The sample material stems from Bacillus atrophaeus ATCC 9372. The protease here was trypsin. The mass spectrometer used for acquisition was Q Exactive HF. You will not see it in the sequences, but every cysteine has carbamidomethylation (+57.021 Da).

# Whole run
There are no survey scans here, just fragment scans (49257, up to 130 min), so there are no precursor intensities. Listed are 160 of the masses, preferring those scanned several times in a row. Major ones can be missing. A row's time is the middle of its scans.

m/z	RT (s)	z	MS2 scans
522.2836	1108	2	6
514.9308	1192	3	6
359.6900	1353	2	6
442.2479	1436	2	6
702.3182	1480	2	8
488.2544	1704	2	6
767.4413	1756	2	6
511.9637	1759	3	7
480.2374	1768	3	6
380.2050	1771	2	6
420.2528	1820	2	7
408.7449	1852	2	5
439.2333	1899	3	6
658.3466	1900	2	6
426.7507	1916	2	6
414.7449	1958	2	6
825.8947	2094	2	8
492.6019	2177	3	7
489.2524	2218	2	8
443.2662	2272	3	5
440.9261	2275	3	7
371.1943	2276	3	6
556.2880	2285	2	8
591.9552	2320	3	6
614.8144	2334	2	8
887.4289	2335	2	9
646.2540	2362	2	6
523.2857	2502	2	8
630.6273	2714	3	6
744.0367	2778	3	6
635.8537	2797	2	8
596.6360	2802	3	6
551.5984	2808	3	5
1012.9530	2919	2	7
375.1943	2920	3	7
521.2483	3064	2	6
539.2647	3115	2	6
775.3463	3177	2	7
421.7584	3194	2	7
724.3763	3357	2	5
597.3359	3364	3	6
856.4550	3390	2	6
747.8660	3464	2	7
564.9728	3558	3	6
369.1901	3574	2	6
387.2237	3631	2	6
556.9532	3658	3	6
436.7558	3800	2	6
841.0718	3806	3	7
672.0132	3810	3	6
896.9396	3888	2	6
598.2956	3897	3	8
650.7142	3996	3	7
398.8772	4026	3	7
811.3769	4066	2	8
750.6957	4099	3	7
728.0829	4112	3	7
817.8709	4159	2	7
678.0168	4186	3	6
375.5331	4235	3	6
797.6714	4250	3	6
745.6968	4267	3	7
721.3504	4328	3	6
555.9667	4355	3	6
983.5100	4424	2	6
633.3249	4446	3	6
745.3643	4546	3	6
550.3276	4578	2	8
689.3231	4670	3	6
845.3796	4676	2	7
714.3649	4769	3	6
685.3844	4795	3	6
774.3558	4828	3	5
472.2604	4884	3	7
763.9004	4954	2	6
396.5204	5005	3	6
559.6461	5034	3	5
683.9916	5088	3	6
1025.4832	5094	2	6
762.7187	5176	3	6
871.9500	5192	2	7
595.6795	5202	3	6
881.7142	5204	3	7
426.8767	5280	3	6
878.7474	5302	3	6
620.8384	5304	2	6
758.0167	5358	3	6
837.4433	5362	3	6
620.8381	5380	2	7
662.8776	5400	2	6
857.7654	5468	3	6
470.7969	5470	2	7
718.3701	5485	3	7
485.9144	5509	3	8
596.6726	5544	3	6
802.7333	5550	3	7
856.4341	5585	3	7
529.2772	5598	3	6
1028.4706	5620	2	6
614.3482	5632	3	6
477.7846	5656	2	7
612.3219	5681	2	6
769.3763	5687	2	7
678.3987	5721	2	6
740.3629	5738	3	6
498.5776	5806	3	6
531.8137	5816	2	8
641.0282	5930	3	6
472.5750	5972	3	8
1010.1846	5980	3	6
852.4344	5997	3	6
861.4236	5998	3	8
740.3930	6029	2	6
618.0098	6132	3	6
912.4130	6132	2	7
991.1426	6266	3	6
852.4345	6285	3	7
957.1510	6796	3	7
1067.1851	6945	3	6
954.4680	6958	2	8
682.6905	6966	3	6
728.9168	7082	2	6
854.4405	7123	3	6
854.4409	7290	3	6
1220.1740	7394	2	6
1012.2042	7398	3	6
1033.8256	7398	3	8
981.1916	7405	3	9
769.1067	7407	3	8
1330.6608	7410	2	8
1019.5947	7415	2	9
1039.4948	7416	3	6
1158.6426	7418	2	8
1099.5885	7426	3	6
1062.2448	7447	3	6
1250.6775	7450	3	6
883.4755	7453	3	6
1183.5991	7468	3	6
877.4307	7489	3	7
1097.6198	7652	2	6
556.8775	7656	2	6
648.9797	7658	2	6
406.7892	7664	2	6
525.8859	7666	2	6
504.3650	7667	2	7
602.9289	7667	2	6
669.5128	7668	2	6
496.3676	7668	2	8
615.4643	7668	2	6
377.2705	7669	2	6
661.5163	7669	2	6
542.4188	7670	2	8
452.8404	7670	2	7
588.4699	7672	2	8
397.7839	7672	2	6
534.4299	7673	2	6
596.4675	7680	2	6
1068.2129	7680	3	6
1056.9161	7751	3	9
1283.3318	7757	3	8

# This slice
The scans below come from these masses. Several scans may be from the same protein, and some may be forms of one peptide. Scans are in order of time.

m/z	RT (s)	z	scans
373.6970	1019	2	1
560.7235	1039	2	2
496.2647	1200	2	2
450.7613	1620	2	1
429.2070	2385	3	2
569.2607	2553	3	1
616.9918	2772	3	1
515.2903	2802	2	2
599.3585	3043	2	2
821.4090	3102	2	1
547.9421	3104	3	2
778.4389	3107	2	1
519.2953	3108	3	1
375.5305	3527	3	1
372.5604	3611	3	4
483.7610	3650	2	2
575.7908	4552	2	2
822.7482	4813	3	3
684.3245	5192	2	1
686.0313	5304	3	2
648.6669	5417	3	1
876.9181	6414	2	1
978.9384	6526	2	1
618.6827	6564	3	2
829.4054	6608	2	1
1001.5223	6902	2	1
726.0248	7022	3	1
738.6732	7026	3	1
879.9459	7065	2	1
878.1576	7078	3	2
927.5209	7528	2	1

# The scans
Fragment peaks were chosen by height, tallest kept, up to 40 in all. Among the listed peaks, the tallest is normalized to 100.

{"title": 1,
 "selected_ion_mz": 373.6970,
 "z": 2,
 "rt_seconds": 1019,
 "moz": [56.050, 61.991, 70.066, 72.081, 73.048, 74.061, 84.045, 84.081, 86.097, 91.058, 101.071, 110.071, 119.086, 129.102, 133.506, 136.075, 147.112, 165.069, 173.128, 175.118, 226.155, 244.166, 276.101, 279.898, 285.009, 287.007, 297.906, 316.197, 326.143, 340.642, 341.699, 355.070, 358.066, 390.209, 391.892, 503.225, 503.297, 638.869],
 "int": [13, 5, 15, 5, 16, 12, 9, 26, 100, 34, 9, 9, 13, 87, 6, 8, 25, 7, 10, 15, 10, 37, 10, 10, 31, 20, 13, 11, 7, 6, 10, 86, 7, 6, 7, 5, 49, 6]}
Potential peptides: not identified

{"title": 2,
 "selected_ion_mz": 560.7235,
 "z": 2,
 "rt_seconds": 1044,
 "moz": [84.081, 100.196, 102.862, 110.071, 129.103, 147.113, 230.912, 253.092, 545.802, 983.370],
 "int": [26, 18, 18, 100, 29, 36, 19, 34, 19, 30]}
Potential peptides: {"HDDNMTMEK": 0.90}
Protein: Dipeptide ABC transporter (Dipeptide-binding lipoprotein) (BATR1942_04165, A0ABM5LVM4)
Ion assignments: Imm-K-17 (84.081), Imm-H (110.071), y1-18 (129.103), y1 (147.113), b2 (253.092), y8 (983.370)

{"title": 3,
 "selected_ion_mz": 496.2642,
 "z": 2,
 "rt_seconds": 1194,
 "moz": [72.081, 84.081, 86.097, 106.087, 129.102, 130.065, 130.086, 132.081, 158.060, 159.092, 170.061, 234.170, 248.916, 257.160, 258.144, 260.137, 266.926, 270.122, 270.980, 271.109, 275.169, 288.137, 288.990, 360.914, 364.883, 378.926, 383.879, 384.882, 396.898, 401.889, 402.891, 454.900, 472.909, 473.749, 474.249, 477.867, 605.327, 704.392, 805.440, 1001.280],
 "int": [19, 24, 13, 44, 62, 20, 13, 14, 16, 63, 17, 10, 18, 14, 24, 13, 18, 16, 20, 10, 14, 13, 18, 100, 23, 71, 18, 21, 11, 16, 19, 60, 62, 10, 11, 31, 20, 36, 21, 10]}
Potential peptides: {"WTVSKDQK": 0.99}
Protein: Dipeptide ABC transporter (Dipeptide-binding lipoprotein) (BATR1942_04165, A0ABM5LVM4)
Ion assignments: Imm-V (72.081), Imm-K-17 (84.081), y1-18 (129.102), y1-17 (130.086), Imm-W (159.092), y2-18 (257.160), y2-17 (258.144), a2 (260.137), b2-18 (270.122), y2 (275.169), b2 (288.137), y5 (605.327), y6 (704.392), y7 (805.440)

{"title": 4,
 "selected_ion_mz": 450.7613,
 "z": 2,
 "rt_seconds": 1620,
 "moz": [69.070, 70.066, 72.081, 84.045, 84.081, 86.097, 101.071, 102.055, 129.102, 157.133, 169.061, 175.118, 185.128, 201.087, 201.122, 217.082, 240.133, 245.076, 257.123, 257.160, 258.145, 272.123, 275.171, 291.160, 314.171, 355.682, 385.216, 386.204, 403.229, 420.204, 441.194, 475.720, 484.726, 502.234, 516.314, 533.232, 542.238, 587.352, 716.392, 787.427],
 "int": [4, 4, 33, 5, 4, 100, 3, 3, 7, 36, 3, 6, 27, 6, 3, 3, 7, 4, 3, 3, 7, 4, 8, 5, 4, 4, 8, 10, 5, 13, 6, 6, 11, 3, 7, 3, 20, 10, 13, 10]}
Potential peptides: {"IAEAIQQK": 0.99}
Protein: Dipeptide ABC transporter (Dipeptide-binding lipoprotein) (BATR1942_04165, A0ABM5LVM4)
Ion assignments: Imm-E-18 (84.045), Imm-K-17 (84.081), Imm-L/I (86.097), Imm-Q (101.071), Imm-E (102.055), y1-18 (129.102), a2 (157.133), b2 (185.128), int(AE) (201.087), int(QQ) (257.123), y2-18 (257.160), y2-17 (258.145), int(AEA) (272.123), y2 (275.171), b3 (314.171), y7-18^2 (385.216), y3-17 (386.204), y3 (403.229), y4 (516.314), y5 (587.352), y6 (716.392), y7 (787.427)

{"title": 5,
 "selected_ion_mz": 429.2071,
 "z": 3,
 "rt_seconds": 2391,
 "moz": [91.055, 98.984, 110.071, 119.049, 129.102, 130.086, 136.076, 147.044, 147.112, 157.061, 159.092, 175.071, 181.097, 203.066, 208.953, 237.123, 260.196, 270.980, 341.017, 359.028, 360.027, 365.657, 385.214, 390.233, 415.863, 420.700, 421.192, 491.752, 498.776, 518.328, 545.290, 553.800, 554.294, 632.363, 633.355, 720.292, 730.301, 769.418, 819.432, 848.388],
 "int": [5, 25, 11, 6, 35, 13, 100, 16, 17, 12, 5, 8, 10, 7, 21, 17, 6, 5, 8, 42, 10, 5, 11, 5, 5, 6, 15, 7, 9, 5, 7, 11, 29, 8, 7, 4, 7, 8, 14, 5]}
Potential peptides: {"SDTYWDKGSVK": 0.99}
Protein: Dipeptide ABC transporter (Dipeptide-binding lipoprotein) (BATR1942_04165, A0ABM5LVM4)
Ion assignments: y1-18 (129.102), y1-17 (130.086), Imm-Y (136.076), y1 (147.112), Imm-W (159.092), a2 (175.071), b2 (203.066), y4 (390.233), y8^2 (491.752), y5 (518.328), y6 (633.355), y7 (819.432)

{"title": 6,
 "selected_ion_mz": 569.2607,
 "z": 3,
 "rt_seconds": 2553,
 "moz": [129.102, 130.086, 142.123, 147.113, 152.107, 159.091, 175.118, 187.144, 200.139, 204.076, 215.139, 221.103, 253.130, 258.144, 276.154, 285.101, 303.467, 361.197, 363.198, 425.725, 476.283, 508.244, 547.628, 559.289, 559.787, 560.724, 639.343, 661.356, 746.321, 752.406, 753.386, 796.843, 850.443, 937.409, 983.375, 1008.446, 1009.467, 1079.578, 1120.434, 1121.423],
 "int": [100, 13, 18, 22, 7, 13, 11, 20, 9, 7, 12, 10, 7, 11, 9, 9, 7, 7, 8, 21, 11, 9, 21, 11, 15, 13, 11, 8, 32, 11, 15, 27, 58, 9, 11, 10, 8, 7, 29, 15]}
Potential peptides: {"LTGWKHDDNMTMEK": 0.99}
Protein: Dipeptide ABC transporter (Dipeptide-binding lipoprotein) (BATR1942_04165, A0ABM5LVM4)
Ion assignments: y1-18 (129.102), y1-17 (130.086), y1 (147.113), Imm-W (159.091), a2 (187.144), b2 (215.139), y2-18 (258.144), y2 (276.154), y4 (508.244), y9^2 (560.724), y12^2 (746.321), y13^2 (796.843), y8 (983.375), y9 (1120.434)

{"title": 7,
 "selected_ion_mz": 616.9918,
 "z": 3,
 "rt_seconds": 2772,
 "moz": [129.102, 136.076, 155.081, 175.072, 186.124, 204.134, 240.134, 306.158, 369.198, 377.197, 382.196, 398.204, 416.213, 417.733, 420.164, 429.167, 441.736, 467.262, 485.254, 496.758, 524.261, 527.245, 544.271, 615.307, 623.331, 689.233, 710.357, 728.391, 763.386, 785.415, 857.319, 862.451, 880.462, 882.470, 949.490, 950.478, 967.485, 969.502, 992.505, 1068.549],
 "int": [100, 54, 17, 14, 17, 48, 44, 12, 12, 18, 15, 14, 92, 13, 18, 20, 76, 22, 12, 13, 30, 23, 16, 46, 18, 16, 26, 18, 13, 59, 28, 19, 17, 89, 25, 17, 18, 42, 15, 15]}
Potential peptides: {"EKPAHAFVSPGLAQPDGK": 0.99}
Protein: Dipeptide ABC transporter (Dipeptide-binding lipoprotein) (BATR1942_04165, A0ABM5LVM4)
Ion assignments: y1-18 (129.102), int(PG) (155.081), y2-18 (186.124), y2 (204.134), b2-18 (240.134), int(PAH) (306.158), b7-18^2 (382.196), y4-18 (398.204), y4 (416.213), y9^2 (441.736), int(PGLAQ) (467.262), y10^2 (485.254), b10-17^2 (524.261), y5-17 (527.245), y5 (544.271), y6 (615.307), int(PAHAFV) (623.331), y7 (728.391), b7-18 (763.386), y8 (785.415), b8-18 (862.451), b8 (880.462), y9 (882.470), b9-18 (949.490), b9-17 (950.478), b9 (967.485), y10 (969.502), y11 (1068.549)

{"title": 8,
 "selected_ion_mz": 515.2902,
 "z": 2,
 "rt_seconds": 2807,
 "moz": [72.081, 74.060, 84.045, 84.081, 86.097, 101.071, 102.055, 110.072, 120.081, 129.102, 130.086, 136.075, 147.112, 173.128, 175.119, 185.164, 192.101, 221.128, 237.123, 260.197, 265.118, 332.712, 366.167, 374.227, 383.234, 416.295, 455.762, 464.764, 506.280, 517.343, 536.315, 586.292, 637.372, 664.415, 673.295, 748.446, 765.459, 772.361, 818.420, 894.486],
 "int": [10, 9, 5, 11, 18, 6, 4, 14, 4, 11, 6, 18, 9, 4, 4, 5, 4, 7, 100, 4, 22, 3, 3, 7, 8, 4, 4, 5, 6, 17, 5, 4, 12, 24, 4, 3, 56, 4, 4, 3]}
Potential peptides: {"TYTFTIRK": 0.99}
Protein: Dipeptide ABC transporter (Dipeptide-binding lipoprotein) (BATR1942_04165, A0ABM5LVM4)
Ion assignments: a1 (74.060), Imm-K-17 (84.081), Imm-L/I (86.097), Imm-F (120.081), y1-18 (129.102), y1-17 (130.086), Imm-Y (136.075), y1 (147.112), a2 (237.123), b2 (265.118), y5^2 (332.712), b3 (366.167), y6-18^2 (374.227), y6^2 (383.234), y3 (416.295), y7-18^2 (455.762), y7^2 (464.764), p-18^2 (506.280), y4 (517.343), y5 (664.415), y6-17 (748.446), y6 (765.459)

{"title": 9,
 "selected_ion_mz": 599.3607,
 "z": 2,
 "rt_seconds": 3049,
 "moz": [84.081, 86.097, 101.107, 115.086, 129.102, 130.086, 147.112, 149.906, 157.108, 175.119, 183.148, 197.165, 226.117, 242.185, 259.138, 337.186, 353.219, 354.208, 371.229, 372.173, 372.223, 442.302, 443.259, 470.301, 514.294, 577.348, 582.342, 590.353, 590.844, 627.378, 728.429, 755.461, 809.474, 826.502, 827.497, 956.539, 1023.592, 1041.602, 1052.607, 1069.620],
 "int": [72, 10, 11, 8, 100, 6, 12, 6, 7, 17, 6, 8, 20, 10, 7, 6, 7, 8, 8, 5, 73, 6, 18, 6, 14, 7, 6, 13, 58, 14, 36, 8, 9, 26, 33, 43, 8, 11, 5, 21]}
Potential peptides: {"KLEVTLAAPQK": 0.90}
Protein: Dipeptide ABC transporter (Dipeptide-binding lipoprotein) (BATR1942_04165, A0ABM5LVM4)
Ion assignments: Imm-K-17 (84.081), Imm-L/I (86.097), a1 (101.107), y1-18 (129.102), y1-17 (130.086), y1 (147.112), int(PQ) (226.117), b2 (242.185), b3-18 (353.219), b3 (371.229), y3 (372.223), a4 (442.302), y4 (443.259), b4 (470.301), y5 (514.294), p-18^2 (590.353), p-17^2 (590.844), y6 (627.378), y7 (728.429), b7 (755.461), b8-17 (809.474), b8 (826.502), y8 (827.497), y9 (956.539), y10-17 (1052.607), y10 (1069.620)

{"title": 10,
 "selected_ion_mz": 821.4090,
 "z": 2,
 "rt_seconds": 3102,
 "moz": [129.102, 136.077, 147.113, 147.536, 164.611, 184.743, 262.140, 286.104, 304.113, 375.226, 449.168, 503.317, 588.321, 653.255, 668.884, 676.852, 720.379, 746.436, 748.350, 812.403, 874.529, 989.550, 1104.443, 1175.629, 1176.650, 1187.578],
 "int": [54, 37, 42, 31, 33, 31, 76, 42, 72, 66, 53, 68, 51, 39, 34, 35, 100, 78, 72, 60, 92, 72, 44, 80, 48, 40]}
Compared with scan 5, this peptide measures about 356.20 Da heavier. The peaks in common include that scan's y1. Moved by the same mass: that scan's y4 to 746.436 (y7 here), y5 to 874.529 (y8 here), y6 to 989.550 (y9 here), y7 to 1175.629 (y10 here).
Potential peptides: {"SDTYWDKGSVKLDK": 0.99}
Protein: Dipeptide ABC transporter (Dipeptide-binding lipoprotein) (BATR1942_04165, A0ABM5LVM4)
Ion assignments: y1-18 (129.102), Imm-Y (136.077), y1 (147.113), y2 (262.140), b3-18 (286.104), b3 (304.113), y3 (375.226), b4-18 (449.168), y4 (503.317), y10^2 (588.321), b5 (653.255), y12^2 (720.379), y7 (746.436), b13^2 (748.350), p-18^2 (812.403), y8 (874.529), y9 (989.550), y10 (1175.629)

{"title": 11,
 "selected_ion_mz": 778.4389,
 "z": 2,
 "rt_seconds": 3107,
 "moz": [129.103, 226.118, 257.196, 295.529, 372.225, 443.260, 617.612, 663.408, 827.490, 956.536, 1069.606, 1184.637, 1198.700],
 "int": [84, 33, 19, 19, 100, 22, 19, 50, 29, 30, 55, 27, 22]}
Against scan 9, the neutral mass is about 358.16 Da heavier. Shared peaks include scan 9's y3, y4, y8, y9 and y10. Shifted by that mass: that scan's b8 to 1184.637 (b11 here).
Potential peptides: {"DDKKLEVTLAAPQK": 0.90}
Protein: Dipeptide ABC transporter (Dipeptide-binding lipoprotein) (BATR1942_04165, A0ABM5LVM4)
Ion assignments: y1-18 (129.103), int(PQ) (226.118), int(KK) (257.196), y3 (372.225), y4 (443.260), y12^2 (663.408), y8 (827.490), y9 (956.536), y10 (1069.606), b11 (1184.637)

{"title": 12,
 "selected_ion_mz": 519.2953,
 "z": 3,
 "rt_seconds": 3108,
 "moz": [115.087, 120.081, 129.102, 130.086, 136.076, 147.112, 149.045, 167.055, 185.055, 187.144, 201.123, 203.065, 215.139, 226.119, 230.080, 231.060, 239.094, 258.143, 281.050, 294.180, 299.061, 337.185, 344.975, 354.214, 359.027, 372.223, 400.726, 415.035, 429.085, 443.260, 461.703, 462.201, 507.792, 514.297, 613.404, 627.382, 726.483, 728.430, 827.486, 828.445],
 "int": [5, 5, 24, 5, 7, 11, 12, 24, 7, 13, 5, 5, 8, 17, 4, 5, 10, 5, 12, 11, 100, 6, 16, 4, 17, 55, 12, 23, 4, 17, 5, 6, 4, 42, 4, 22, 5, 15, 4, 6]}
Compared with scan 9, the neutral mass is about 358.16 Da heavier. The peaks in common include scan 9's y1, y3, y4, y5, y6 and y7. Moved by the same mass: scan 9's b4 to 828.445 (b7 here).
Potential peptides: {"DDKKLEVTLAAPQK": 0.99}
Protein: Dipeptide ABC transporter (Dipeptide-binding lipoprotein) (BATR1942_04165, A0ABM5LVM4)
Ion assignments: y1-18 (129.102), y1-17 (130.086), y1 (147.112), a2 (203.065), b2 (231.060), y2-17 (258.143), y3-18 (354.214), y3 (372.223), y4 (443.260), y5 (514.297), y6 (627.382), y7 (728.430), b7 (828.445)

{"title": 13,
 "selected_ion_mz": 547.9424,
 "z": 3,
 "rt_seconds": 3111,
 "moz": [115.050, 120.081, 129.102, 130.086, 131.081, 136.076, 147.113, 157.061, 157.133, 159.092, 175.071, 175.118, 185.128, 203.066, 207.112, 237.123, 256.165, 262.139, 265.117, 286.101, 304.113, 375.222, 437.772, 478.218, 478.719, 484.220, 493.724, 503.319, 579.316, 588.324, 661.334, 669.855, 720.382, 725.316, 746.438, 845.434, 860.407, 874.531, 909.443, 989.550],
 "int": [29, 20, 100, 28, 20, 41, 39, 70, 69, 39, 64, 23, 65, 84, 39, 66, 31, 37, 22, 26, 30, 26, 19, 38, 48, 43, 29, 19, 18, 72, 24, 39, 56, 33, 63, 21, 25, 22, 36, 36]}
Same neutral mass as scan 10, in a different charge state and at about the same time. Shared peaks include that scan's y2, y3, y4, y7, y8, y9, y10^2 and y12^2.
Potential peptides: {"SDTYWDKGSVKLDK": 0.99}
Protein: Dipeptide ABC transporter (Dipeptide-binding lipoprotein) (BATR1942_04165, A0ABM5LVM4)
Ion assignments: y1-18 (129.102), y1-17 (130.086), Imm-Y (136.076), y1 (147.113), Imm-W (159.092), a2 (175.071), b2 (203.066), int(TY-28) (237.123), y2 (262.139), int(TY) (265.117), b3-18 (286.101), b3 (304.113), y3 (375.222), y8^2 (437.772), y4 (503.319), y10-18^2 (579.316), y10^2 (588.324), y11-17^2 (661.334), y11^2 (669.855), y12^2 (720.382), y7 (746.438), y8 (874.531), y9 (989.550)

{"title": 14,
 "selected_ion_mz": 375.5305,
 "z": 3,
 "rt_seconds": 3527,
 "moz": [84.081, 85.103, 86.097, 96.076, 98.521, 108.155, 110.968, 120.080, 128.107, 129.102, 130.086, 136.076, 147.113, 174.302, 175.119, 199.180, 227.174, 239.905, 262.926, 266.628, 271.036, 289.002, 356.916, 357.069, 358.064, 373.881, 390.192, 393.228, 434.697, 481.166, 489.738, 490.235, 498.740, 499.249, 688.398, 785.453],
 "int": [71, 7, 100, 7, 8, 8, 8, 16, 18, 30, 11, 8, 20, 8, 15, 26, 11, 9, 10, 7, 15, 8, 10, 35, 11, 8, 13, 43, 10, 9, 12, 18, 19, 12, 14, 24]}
Potential peptides: {"KAFAM(+15.99)AVDQK": 0.90}
Protein: Dipeptide ABC transporter (Dipeptide-binding lipoprotein) (BATR1942_04165, A0ABM5LVM4)
Ion assignments: Imm-K-17 (84.081), Imm-F (120.080), y1-18 (129.102), y1-17 (130.086), y1 (147.113), y3 (390.192), b9^2 (489.738), y9-17^2 (490.235), y9^2 (498.740)

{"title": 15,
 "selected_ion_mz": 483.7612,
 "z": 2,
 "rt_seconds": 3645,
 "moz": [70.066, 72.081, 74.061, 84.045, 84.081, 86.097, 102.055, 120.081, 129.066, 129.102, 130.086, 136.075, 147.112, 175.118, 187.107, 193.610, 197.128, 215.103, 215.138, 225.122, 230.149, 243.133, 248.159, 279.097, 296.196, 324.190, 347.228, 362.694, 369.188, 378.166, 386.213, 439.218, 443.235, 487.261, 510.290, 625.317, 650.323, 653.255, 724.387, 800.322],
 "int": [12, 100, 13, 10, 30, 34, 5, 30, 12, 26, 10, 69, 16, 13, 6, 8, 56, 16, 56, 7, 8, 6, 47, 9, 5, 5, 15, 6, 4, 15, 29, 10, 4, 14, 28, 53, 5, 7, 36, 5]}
Potential peptides: {"EIVDYVTK": 0.99}
Protein: Dipeptide ABC transporter (Dipeptide-binding lipoprotein) (BATR1942_04165, A0ABM5LVM4)
Ion assignments: Imm-V (72.081), Imm-T (74.061), Imm-E-18 (84.045), Imm-K-17 (84.081), Imm-L/I (86.097), a1 (102.055), y1-18 (129.102), y1-17 (130.086), Imm-Y (136.075), y1 (147.112), int(VD-28) (187.107), int(VD) (215.103), a2 (215.138), b2-18 (225.122), y2-18 (230.149), b2 (243.133), y2 (248.159), int(DY) (279.097), b3-18 (324.190), y3 (347.228), y6^2 (362.694), int(VDY) (378.166), b4-18 (439.218), y4 (510.290), y5 (625.317), y6 (724.387)

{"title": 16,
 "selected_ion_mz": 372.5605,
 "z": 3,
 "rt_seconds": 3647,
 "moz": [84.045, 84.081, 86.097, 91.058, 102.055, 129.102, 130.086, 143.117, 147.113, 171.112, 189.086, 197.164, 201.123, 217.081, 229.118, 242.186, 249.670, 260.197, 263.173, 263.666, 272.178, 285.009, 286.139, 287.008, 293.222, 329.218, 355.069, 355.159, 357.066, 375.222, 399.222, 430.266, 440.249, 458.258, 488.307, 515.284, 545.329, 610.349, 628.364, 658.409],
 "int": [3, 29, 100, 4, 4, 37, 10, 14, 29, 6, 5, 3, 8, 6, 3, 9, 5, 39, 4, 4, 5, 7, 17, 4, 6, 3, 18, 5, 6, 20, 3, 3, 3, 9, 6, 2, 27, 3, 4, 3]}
Potential peptides: {"LKSELGIDIK": 0.99}
Protein: Dipeptide ABC transporter (Dipeptide-binding lipoprotein) (BATR1942_04165, A0ABM5LVM4)
Ion assignments: Imm-E-18 (84.045), Imm-K-17 (84.081), Imm-L/I (86.097), Imm-E (102.055), y1-18 (129.102), y1-17 (130.086), int(LG-28) (143.117), y1 (147.113), int(LG) (171.112), int(SE-28) (189.086), int(ID-28) (201.123), int(SE) (217.081), int(ID) (229.118), b2 (242.186), y2 (260.197), int(GID) (286.139), b3 (329.218), y3 (375.222), int(LGID) (399.222), a4 (430.266), b4-18 (440.249), b4 (458.258), y4 (488.307), y5 (545.329), b6-18 (610.349), b6 (628.364), y6 (658.409)

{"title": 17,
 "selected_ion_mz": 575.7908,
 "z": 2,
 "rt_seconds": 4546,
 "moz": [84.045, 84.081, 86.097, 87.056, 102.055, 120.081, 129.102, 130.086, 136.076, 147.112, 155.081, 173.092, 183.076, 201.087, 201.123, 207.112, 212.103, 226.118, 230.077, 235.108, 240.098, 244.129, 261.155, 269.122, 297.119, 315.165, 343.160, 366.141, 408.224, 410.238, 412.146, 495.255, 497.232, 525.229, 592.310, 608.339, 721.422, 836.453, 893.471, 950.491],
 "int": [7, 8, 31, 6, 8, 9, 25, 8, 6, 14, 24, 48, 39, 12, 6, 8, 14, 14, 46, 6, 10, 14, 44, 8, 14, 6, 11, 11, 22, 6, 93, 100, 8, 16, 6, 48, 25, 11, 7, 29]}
Potential peptides: {"EAGGDLISFNK": 0.99}
Protein: Dipeptide ABC transporter (Dipeptide-binding lipoprotein) (BATR1942_04165, A0ABM5LVM4)
Ion assignments: Imm-E-18 (84.045), Imm-K-17 (84.081), Imm-L/I (86.097), Imm-N (87.056), a1 (102.055), Imm-F (120.081), y1-18 (129.102), y1-17 (130.086), y1 (147.112), a2 (173.092), b2-18 (183.076), b2 (201.087), int(IS) (201.123), int(SF-28) (207.112), int(GGD) (230.077), int(SF) (235.108), b3-18 (240.098), y2-17 (244.129), y2 (261.155), b4-18 (297.119), int(GGDL) (343.160), y3 (408.224), b5-18 (412.146), y4 (495.255), b6-18 (525.229), y5 (608.339), y6 (721.422), y7 (836.453), y8 (893.471), y9 (950.491)

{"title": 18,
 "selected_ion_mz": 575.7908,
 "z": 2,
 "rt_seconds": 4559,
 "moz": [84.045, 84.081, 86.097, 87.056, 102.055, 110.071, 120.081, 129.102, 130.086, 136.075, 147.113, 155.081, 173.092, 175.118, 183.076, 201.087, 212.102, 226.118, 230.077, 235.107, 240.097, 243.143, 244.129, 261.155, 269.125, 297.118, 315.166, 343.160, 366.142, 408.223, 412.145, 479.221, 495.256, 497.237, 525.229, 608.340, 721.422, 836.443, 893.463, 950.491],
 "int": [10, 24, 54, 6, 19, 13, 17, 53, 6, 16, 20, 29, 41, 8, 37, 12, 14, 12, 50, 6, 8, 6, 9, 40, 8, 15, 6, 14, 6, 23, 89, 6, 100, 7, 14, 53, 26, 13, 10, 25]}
The same precursor as scan 17 and at about the same time. Recurring here: scan 17's y2, y3, y4, y5, y6, y7, y8 and y9.
Potential peptides: {"EAGGDLISFNK": 0.99}
Protein: Dipeptide ABC transporter (Dipeptide-binding lipoprotein) (BATR1942_04165, A0ABM5LVM4)
Ion assignments: Imm-E-18 (84.045), Imm-K-17 (84.081), Imm-L/I (86.097), Imm-N (87.056), a1 (102.055), Imm-F (120.081), y1-18 (129.102), y1-17 (130.086), y1 (147.113), a2 (173.092), b2-18 (183.076), b2 (201.087), int(GGD) (230.077), int(SF) (235.107), b3-18 (240.097), y2-18 (243.143), y2-17 (244.129), y2 (261.155), b4-18 (297.118), int(GGDL) (343.160), y3 (408.223), b5-18 (412.145), y4 (495.256), b6-18 (525.229), y5 (608.340), y6 (721.422), y7 (836.443), y8 (893.463), y9 (950.491)

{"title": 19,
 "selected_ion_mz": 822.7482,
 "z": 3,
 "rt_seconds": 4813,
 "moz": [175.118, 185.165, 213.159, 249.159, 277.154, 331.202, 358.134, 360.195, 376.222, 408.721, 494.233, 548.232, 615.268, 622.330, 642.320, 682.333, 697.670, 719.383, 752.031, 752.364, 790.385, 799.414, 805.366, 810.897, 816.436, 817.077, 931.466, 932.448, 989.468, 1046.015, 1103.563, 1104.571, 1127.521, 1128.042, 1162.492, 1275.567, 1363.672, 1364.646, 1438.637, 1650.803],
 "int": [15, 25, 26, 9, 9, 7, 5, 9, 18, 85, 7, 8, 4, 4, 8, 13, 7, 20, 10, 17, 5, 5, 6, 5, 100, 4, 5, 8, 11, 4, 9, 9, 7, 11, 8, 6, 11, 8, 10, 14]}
Potential peptides: {"VLYLNNEKEPTSFDPPKGFDR": 0.99}
Protein: Dipeptide ABC transporter (Dipeptide-binding lipoprotein) (BATR1942_04165, A0ABM5LVM4)
Ion assignments: y1 (175.118), a2 (185.165), b2 (213.159), int(LY-28) (249.159), int(LY) (277.154), int(NNE) (358.134), y6^2 (360.195), b3 (376.222), y7^2 (408.721), y4 (494.233), int(PTSFD) (548.232), y5 (622.330), int(PPKGFD) (642.320), y12^2 (682.333), y6 (719.383), y19^3 (752.031), y19^3 isotope (752.364), y7-17 (799.414), y14^2 (810.897), y7 (816.436), p-17^3 (817.077), y8 (931.466), y16^2 (932.448), y17^2 (989.468), y18^2 (1046.015), b9 (1103.563), b9 isotope (1104.571), y12 (1363.672), b14 (1650.803)

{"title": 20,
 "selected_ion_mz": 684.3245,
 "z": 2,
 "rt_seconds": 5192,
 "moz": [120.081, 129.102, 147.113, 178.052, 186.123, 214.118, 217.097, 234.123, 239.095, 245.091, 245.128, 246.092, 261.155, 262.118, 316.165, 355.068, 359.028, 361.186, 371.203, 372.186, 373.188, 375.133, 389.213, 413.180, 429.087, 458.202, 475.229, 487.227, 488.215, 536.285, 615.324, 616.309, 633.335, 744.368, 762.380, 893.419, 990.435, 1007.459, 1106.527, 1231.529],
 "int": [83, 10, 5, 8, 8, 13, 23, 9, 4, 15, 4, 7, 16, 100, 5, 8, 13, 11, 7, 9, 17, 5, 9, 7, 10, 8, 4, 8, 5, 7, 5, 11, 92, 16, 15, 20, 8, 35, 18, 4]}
Potential peptides: {"FNVNMEPFQNK": 0.99}
Protein: Dipeptide ABC transporter (Dipeptide-binding lipoprotein) (BATR1942_04165, A0ABM5LVM4)
Ion assignments: Imm-F (120.081), y1-18 (129.102), y1 (147.113), int(NV-28) (186.123), int(NV) (214.118), a2 (234.123), b2-17 (245.091), int(PF) (245.128), int(NM) (246.092), y2 (261.155), b2 (262.118), b3 (361.186), y3-18 (371.203), y3-17 (372.186), int(PFQ) (373.188), int(NME) (375.133), y3 (389.213), b4-17 (458.202), b4 (475.229), int(PFQN) (487.227), y4 (536.285), y5-17 (616.309), y5 (633.335), y6-18 (744.368), y6 (762.380), y7 (893.419), y8-17 (990.435), y8 (1007.459), y9 (1106.527)

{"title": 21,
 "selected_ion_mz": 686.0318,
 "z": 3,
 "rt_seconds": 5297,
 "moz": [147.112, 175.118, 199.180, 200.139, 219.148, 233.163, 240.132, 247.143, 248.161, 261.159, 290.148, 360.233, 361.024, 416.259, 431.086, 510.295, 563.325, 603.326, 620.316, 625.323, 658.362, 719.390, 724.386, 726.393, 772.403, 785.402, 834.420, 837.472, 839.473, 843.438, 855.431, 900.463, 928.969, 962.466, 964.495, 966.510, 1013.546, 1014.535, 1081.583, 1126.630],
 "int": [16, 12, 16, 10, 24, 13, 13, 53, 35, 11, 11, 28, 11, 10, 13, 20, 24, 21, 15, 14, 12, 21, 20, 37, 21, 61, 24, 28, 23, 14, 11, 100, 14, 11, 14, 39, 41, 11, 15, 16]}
Compared with scan 15, the neutral mass is about 1089.57 Da heavier. Shared peaks include scan 15's y1, y2, y4, y5 and y6.
Potential peptides: {"KAFAMAVDQKEIVDYVTK": 0.99}
Protein: Dipeptide ABC transporter (Dipeptide-binding lipoprotein) (BATR1942_04165, A0ABM5LVM4)
Ion assignments: y1 (147.112), b2 (200.139), y2 (248.161), int(AFA) (290.148), y4 (510.295), y10-17^2 (603.326), b6 (620.316), y5 (625.323), b7 (719.390), y6 (724.386), b8 (834.420), y7 (837.472), b15^2 (855.431), y16^2 (928.969), b9 (962.466), y17^2 (964.495), y8 (966.510)
Probably co-isolated: VFLIGANGQIGQR, charge 2, m/z 686.89; its peaks: y1 (175.118), b2 (247.143), y6 (658.362), y7 (772.403), y8 (843.438), y9 (900.463), y10 (1013.546), y11 (1126.630)

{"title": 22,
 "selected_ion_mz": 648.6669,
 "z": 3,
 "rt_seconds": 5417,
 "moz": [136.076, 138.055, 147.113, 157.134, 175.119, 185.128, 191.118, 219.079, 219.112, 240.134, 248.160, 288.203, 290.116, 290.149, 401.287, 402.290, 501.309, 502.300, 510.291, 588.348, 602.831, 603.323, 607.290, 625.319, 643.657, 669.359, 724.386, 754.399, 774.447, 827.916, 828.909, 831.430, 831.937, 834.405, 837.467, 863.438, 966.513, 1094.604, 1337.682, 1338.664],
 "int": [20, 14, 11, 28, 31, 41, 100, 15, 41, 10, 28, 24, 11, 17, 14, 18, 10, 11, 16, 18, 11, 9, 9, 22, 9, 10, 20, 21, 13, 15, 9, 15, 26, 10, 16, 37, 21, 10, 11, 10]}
Compared with scan 21, this peptide measures about 112.09 Da lighter. Shared peaks include that scan's y1, y2, y4, y5, y6, y7 and y8. Shifted by that mass: that scan's b7 to 607.290 (b6 here).
Potential peptides: {"AFAM(+15.99)AVDQKEIVDYVTK": 0.99}
Protein: Dipeptide ABC transporter (Dipeptide-binding lipoprotein) (BATR1942_04165, A0ABM5LVM4)
Ion assignments: Imm-Y (136.076), y1 (147.113), a2 (191.118), int(AM(+15.99)) (219.079), b2 (219.112), y2 (248.160), int(AM(+15.99)A) (290.116), b3 (290.149), y4 (510.291), y10-18^2 (602.831), y10-17^2 (603.323), b6 (607.290), y5 (625.319), y6 (724.386), y13^2 (754.399), y14^2 (827.916), y7 (837.467), y15^2 (863.438), y8 (966.513), y9 (1094.604), y11 (1337.682)

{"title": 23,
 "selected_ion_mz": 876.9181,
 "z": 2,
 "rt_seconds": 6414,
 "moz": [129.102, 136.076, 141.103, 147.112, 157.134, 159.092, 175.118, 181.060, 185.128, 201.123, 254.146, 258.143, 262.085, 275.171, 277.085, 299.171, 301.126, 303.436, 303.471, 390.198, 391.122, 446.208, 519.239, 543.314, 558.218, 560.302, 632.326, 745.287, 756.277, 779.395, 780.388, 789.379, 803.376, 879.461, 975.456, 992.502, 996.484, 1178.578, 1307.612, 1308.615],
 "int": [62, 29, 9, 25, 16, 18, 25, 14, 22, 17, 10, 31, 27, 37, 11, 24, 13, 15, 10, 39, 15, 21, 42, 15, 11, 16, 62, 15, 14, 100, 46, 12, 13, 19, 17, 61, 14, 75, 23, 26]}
Potential peptides: {"LANM(+15.99)EWNVFLEDQK": 0.99}
Protein: Dipeptide ABC transporter (Dipeptide-binding lipoprotein) (BATR1942_04165, A0ABM5LVM4)
Ion assignments: y1-18 (129.102), y1 (147.112), a2 (157.134), Imm-W (159.092), b2 (185.128), y2-17 (258.143), int(NM(+15.99)) (262.085), y2 (275.171), int(M(+15.99)E) (277.085), b3 (299.171), int(WN) (301.126), y3 (390.198), b4 (446.208), y4 (519.239), b5-17 (558.218), y5 (632.326), y6 (779.395), y8 (992.502), y9 (1178.578), y10 (1307.612), y10 isotope (1308.615)

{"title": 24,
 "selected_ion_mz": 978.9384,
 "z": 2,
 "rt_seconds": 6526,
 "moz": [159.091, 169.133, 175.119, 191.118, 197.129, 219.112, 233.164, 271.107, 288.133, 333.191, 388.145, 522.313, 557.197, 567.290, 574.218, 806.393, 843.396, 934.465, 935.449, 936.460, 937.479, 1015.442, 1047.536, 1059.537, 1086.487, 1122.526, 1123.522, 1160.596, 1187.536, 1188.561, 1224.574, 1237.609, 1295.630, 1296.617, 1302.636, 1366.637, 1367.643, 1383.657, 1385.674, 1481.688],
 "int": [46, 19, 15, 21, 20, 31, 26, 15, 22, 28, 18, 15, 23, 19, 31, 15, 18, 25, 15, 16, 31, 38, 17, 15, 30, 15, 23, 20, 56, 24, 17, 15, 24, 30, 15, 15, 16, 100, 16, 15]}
Potential peptides: {"WTNGDPVTAGDFEYAWK": 0.99}
Protein: Dipeptide ABC transporter (Dipeptide-binding lipoprotein) (BATR1942_04165, A0ABM5LVM4)
Ion assignments: Imm-W (159.091), int(PV-28) (169.133), int(PV) (197.129), b2 (288.133), y2 (333.191), int(TNGD) (388.145), b5-17 (557.197), y4 (567.290), b5 (574.218), y6 (843.396), y8 (1015.442), y9 (1086.487), y10 (1187.536), y12-17 (1366.637), y12-17 isotope (1367.643), y12 (1383.657)

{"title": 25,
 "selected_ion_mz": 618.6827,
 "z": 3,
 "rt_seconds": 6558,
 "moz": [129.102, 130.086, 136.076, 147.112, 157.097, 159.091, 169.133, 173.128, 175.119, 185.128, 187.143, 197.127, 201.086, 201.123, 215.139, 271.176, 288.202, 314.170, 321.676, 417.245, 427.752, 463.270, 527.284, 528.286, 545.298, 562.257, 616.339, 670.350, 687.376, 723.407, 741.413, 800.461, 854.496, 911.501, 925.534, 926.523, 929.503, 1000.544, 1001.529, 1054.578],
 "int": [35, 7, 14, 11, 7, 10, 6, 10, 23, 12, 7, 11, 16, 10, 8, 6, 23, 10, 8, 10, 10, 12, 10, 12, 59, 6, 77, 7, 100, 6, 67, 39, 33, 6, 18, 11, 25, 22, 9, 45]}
Potential peptides: {"KSESLPVLAELAAQEIR": 0.99}
Protein: Rok (BATR1942_04885, A0ABN3Z7Q7)
Ion assignments: int(PV-28) (169.133), int(SL-28) (173.128), y1 (175.119), int(LA) (185.128), int(PV) (197.127), int(AE) (201.086), int(SL) (201.123), y2-17 (271.176), y2 (288.202), int(LAE) (314.170), b6^2 (321.676), y3 (417.245), b8^2 (427.752), b9^2 (463.270), b5-18 (527.284), y5 (616.339), y6-17 (670.350), y6 (687.376), b7-18 (723.407), b7 (741.413), y7 (800.461), b8 (854.496), y8-18 (911.501), b9 (925.534), y8 (929.503), y9 (1000.544), b10 (1054.578)

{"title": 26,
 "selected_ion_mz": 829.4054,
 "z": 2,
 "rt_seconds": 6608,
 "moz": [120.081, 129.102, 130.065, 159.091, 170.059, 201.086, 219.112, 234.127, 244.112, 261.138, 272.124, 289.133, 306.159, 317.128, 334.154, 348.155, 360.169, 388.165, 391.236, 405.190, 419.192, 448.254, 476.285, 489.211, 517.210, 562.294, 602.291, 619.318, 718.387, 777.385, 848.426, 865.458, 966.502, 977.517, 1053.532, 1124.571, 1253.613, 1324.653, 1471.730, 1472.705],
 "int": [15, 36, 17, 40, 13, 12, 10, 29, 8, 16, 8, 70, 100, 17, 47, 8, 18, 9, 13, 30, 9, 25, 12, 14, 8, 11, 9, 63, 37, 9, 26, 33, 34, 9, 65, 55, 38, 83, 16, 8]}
Potential peptides: {"WFAEASTFVGNGPFK": 0.99}
Protein: Dipeptide ABC transporter (Dipeptide-binding lipoprotein) (BATR1942_04165, A0ABM5LVM4)
Ion assignments: Imm-F (120.081), y1-18 (129.102), Imm-W (159.091), int(AE) (201.086), int(FA) (219.112), int(AEA) (272.124), a2 (306.159), b2 (334.154), int(FAE) (348.155), y3 (391.236), b3 (405.190), int(FAEA) (419.192), y4 (448.254), y5 (562.294), y6-17 (602.291), y6 (619.318), y7 (718.387), y8-17 (848.426), y8 (865.458), y9 (966.502), y10 (1053.532), y11 (1124.571), y12 (1253.613), y13 (1324.653), y14 (1471.730)

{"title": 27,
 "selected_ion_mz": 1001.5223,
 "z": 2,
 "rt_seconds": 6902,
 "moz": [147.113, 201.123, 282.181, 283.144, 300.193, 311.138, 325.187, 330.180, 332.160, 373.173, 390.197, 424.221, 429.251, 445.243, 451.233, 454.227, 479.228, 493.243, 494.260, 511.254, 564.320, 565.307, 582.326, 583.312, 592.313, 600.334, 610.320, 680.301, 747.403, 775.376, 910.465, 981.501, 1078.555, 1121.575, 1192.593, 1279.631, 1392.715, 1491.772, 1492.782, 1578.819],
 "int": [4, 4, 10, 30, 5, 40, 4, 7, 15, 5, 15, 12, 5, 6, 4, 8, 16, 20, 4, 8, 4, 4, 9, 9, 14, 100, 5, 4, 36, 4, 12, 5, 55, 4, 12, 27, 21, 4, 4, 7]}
Potential peptides: {"YFLSVISNPAYFPINEK": 0.99}
Protein: Dipeptide ABC transporter (Dipeptide-binding lipoprotein) (BATR1942_04165, A0ABM5LVM4)
Ion assignments: y1 (147.113), int(LS) (201.123), int(LSV-18) (282.181), a2 (283.144), int(LSV) (300.193), b2 (311.138), int(PIN) (325.187), int(PAY) (332.160), y3-17 (373.173), y3 (390.197), b3 (424.221), int(PINE) (454.227), int(PAYF) (479.228), b4-18 (493.243), b4 (511.254), y5-18 (582.326), y5-17 (583.312), b5-18 (592.313), y5 (600.334), b5 (610.320), y6 (747.403), y7 (910.465), y8 (981.501), y9 (1078.555), y10 (1192.593), y11 (1279.631), y12 (1392.715), y13 (1491.772), y13 isotope (1492.782), y14 (1578.819)

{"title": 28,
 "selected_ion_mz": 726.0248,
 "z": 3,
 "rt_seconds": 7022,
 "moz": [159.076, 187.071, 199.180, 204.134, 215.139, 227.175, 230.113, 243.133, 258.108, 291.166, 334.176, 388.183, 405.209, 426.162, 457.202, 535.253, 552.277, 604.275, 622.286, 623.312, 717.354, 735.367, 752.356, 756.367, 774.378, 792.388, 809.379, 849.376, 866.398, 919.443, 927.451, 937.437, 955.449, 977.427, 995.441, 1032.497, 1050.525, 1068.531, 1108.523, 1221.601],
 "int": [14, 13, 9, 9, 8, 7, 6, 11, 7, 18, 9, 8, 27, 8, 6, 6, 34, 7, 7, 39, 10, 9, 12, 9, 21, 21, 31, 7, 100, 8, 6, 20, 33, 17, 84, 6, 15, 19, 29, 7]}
Potential peptides: {"TGASSAFLGYLIEGGEAFNSGK": 0.99}
Protein: Dipeptide ABC transporter (Dipeptide-binding lipoprotein) (BATR1942_04165, A0ABM5LVM4)
Ion assignments: b2 (159.076), int(EG) (187.071), int(LI-28) (199.180), y2 (204.134), int(IE-28) (215.139), int(LI) (227.175), b3 (230.113), int(IE) (243.133), int(GEA) (258.108), y3 (291.166), int(LGY) (334.176), y4-17 (388.183), y4 (405.209), b6-18 (457.202), y5-17 (535.253), y5 (552.277), b7-18 (604.275), b7 (622.286), y6 (623.312), b8-18 (717.354), b8 (735.367), y7 (752.356), b9-18 (774.378), b9 (792.388), y8 (809.379), y9-17 (849.376), y9 (866.398), a10 (927.451), b10-18 (937.437), b10 (955.449), y10-18 (977.427), y10 (995.441), b11-18 (1050.525), b11 (1068.531), y11 (1108.523), y12 (1221.601)

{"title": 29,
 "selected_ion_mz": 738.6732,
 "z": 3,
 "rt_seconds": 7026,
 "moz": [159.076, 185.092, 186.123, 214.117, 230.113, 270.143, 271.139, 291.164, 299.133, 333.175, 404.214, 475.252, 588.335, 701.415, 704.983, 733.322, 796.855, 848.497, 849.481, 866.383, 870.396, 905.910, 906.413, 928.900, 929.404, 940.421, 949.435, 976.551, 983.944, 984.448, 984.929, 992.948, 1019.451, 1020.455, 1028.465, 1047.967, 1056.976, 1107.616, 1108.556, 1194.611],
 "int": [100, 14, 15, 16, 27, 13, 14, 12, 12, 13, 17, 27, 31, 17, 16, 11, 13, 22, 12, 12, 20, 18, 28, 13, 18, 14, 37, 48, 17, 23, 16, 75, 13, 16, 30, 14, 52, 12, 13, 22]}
Potential peptides: {"TGASSAFLGYLIEGGEAFNSGK with a calcium ion in place of two protons (+37.947 Da) (unlocalised)": 0.40}
Protein: Dipeptide ABC transporter (Dipeptide-binding lipoprotein) (BATR1942_04165, A0ABM5LVM4), if the peptide is right
Ion assignments: b2 (159.076), y2-18 (186.123), b3 (230.113), y3 (291.164), b4-18 (299.133), y21^3 (704.983), y15^2 (796.855), y16^2 (870.396), y17^2 (905.910), y17^2 isotope (906.413), y18-18^2 (940.421), y18^2 (949.435), y19-18^2 (983.944), y19-18^2 isotope (984.448), y19^2 (992.948), y20-18^2 (1019.451), y20^2 (1028.465), y21-18^2 (1047.967), y21^2 (1056.976)

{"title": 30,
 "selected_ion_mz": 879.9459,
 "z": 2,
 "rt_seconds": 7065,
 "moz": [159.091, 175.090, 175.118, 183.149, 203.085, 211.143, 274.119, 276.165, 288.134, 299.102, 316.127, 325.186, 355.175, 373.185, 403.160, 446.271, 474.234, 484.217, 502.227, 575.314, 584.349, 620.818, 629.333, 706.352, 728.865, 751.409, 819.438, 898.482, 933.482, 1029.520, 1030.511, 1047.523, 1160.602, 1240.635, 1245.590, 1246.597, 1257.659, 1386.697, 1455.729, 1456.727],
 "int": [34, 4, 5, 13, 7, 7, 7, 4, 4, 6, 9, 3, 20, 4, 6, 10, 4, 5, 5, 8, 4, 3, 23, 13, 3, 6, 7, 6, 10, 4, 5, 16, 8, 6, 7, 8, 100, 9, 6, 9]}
Potential peptides: {"VSWEPLNNLMEGLTR": 0.99}
Protein: Dipeptide ABC transporter (Dipeptide-binding lipoprotein) (BATR1942_04165, A0ABM5LVM4)
Ion assignments: Imm-W (159.091), y1 (175.118), int(PL-28) (183.149), int(PL) (211.143), int(SW) (274.119), y2 (276.165), int(WE-28) (288.134), int(WE) (316.127), int(PLN) (325.186), b3-18 (355.175), b3 (373.185), int(SWE) (403.160), y4 (446.271), a4 (474.234), b4-18 (484.217), b4 (502.227), y5 (575.314), y11-17^2 (620.818), y11^2 (629.333), y6 (706.352), y7 (819.438), y8 (933.482), y9-18 (1029.520), y9 (1047.523), y10 (1160.602), y11-17 (1240.635), y11 (1257.659), y12 (1386.697)
Probably co-isolated: AMVPLSEMFGYATALR, charge 2, m/z 878.94; its peaks: b2 (203.085), y7 (751.409), y8 (898.482), y11 (1245.590), y13 (1455.729)

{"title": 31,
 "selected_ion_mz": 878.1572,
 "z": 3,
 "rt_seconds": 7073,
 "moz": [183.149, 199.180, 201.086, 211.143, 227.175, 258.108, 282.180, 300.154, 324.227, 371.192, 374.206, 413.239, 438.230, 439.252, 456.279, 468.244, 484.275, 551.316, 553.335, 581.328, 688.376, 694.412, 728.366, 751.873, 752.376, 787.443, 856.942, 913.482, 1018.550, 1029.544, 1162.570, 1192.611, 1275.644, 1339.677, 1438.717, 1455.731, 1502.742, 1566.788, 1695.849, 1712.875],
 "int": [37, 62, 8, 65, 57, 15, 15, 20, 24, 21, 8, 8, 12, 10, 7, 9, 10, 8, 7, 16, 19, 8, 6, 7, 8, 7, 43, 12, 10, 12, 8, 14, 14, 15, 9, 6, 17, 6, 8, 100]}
Potential peptides: {"LLLGEAPIIPIYFYNQVHLYQK": 0.99}
Protein: Dipeptide ABC transporter (Dipeptide-binding lipoprotein) (BATR1942_04165, A0ABM5LVM4)
Ion assignments: int(PI-28) (183.149), a2 (199.180), int(EA) (201.086), int(PI) (211.143), b2 (227.175), int(GEA) (258.108), int(API) (282.180), int(LGE) (300.154), int(PII) (324.227), int(LGEA) (371.192), int(PIY) (374.206), int(LLGE) (413.239), y3 (438.230), y4 (551.316), y5 (688.376), b7 (694.412), y11^2 (751.873), y11^2 isotope (752.376), y6 (787.443), y13^2 (856.942), y14^2 (913.482), y16^2 (1018.550), y8 (1029.544), y9 (1192.611), y10 (1339.677), y11 (1502.742), y13-17 (1695.849), y13 (1712.875)

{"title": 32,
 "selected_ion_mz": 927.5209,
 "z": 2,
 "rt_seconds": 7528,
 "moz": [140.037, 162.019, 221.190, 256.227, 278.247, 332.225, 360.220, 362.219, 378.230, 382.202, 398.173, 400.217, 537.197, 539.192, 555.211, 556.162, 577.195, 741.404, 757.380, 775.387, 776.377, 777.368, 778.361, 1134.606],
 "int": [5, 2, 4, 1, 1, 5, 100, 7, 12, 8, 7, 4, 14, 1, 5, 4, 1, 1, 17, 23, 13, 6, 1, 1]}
Potential peptides: {"KSESLPVLAELAAQEIR": 0.60}
Protein: Rok (BATR1942_04885, A0ABN3Z7Q7), if the peptide is right
Ion assignments: y3-17 (400.217), b7 (741.404)

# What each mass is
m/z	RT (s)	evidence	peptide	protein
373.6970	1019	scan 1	no label	-
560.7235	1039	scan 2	HDDNMTMEK	Dipeptide ABC transporter (Dipeptide-binding lipoprotein) (A0ABM5LVM4)
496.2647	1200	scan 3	WTVSKDQK	Dipeptide ABC transporter (Dipeptide-binding lipoprotein) (A0ABM5LVM4)
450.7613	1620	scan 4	IAEAIQQK	Dipeptide ABC transporter (Dipeptide-binding lipoprotein) (A0ABM5LVM4)
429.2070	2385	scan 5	SDTYWDKGSVK	Dipeptide ABC transporter (Dipeptide-binding lipoprotein) (A0ABM5LVM4)
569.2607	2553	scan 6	LTGWKHDDNMTMEK	Dipeptide ABC transporter (Dipeptide-binding lipoprotein) (A0ABM5LVM4)
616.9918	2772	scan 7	EKPAHAFVSPGLAQPDGK	Dipeptide ABC transporter (Dipeptide-binding lipoprotein) (A0ABM5LVM4)
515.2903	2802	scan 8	TYTFTIRK	Dipeptide ABC transporter (Dipeptide-binding lipoprotein) (A0ABM5LVM4)
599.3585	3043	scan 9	KLEVTLAAPQK	Dipeptide ABC transporter (Dipeptide-binding lipoprotein) (A0ABM5LVM4)
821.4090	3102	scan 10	SDTYWDKGSVKLDK	Dipeptide ABC transporter (Dipeptide-binding lipoprotein) (A0ABM5LVM4)
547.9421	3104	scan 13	SDTYWDKGSVKLDK	Dipeptide ABC transporter (Dipeptide-binding lipoprotein) (A0ABM5LVM4)
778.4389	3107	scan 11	DDKKLEVTLAAPQK	Dipeptide ABC transporter (Dipeptide-binding lipoprotein) (A0ABM5LVM4)
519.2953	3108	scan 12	DDKKLEVTLAAPQK	Dipeptide ABC transporter (Dipeptide-binding lipoprotein) (A0ABM5LVM4)
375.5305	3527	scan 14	KAFAM(+15.99)AVDQK	Dipeptide ABC transporter (Dipeptide-binding lipoprotein) (A0ABM5LVM4)
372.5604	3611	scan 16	LKSELGIDIK	Dipeptide ABC transporter (Dipeptide-binding lipoprotein) (A0ABM5LVM4)
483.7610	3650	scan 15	EIVDYVTK	Dipeptide ABC transporter (Dipeptide-binding lipoprotein) (A0ABM5LVM4)
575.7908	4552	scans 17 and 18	EAGGDLISFNK	Dipeptide ABC transporter (Dipeptide-binding lipoprotein) (A0ABM5LVM4)
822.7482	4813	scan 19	VLYLNNEKEPTSFDPPKGFDR	Dipeptide ABC transporter (Dipeptide-binding lipoprotein) (A0ABM5LVM4)
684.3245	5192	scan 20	FNVNMEPFQNK	Dipeptide ABC transporter (Dipeptide-binding lipoprotein) (A0ABM5LVM4)
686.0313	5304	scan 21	KAFAMAVDQKEIVDYVTK	Dipeptide ABC transporter (Dipeptide-binding lipoprotein) (A0ABM5LVM4)
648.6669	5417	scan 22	AFAM(+15.99)AVDQKEIVDYVTK	Dipeptide ABC transporter (Dipeptide-binding lipoprotein) (A0ABM5LVM4)
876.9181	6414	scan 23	LANM(+15.99)EWNVFLEDQK	Dipeptide ABC transporter (Dipeptide-binding lipoprotein) (A0ABM5LVM4)
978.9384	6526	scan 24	WTNGDPVTAGDFEYAWK	Dipeptide ABC transporter (Dipeptide-binding lipoprotein) (A0ABM5LVM4)
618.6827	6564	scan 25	KSESLPVLAELAAQEIR	Rok (A0ABN3Z7Q7)
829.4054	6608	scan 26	WFAEASTFVGNGPFK	Dipeptide ABC transporter (Dipeptide-binding lipoprotein) (A0ABM5LVM4)
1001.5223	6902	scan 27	YFLSVISNPAYFPINEK	Dipeptide ABC transporter (Dipeptide-binding lipoprotein) (A0ABM5LVM4)
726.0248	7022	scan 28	TGASSAFLGYLIEGGEAFNSGK	Dipeptide ABC transporter (Dipeptide-binding lipoprotein) (A0ABM5LVM4)
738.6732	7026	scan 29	TGASSAFLGYLIEGGEAFNSGK with a calcium ion in place of two protons (+37.947 Da); the site is not settled (only a guess)	Dipeptide ABC transporter (Dipeptide-binding lipoprotein) (A0ABM5LVM4), if the peptide is right
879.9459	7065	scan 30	VSWEPLNNLMEGLTR	Dipeptide ABC transporter (Dipeptide-binding lipoprotein) (A0ABM5LVM4)
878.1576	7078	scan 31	LLLGEAPIIPIYFYNQVHLYQK	Dipeptide ABC transporter (Dipeptide-binding lipoprotein) (A0ABM5LVM4)
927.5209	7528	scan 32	KSESLPVLAELAAQEIR (uncertain)	Rok (A0ABN3Z7Q7), if the peptide is right

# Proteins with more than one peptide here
- Scans 2, 3, 4, 5, 6, 7, 8, 9, 10, 11, 12, 13, 14, 15, 16, 17, 18, 19, 20, 21, 22, 23, 24, 26, 27, 28, 30 and 31: 25 peptides of Dipeptide ABC transporter (Dipeptide-binding lipoprotein) (BATR1942_04165, A0ABM5LVM4). These scans cover residues 43-78, 93-108, 112-128, 135-156, 168-198, 206-248, 301-311, 315-332, 335-352, 356-366, 401-432 and 499-520 of its 541 residues. Scan 29 may belong here too.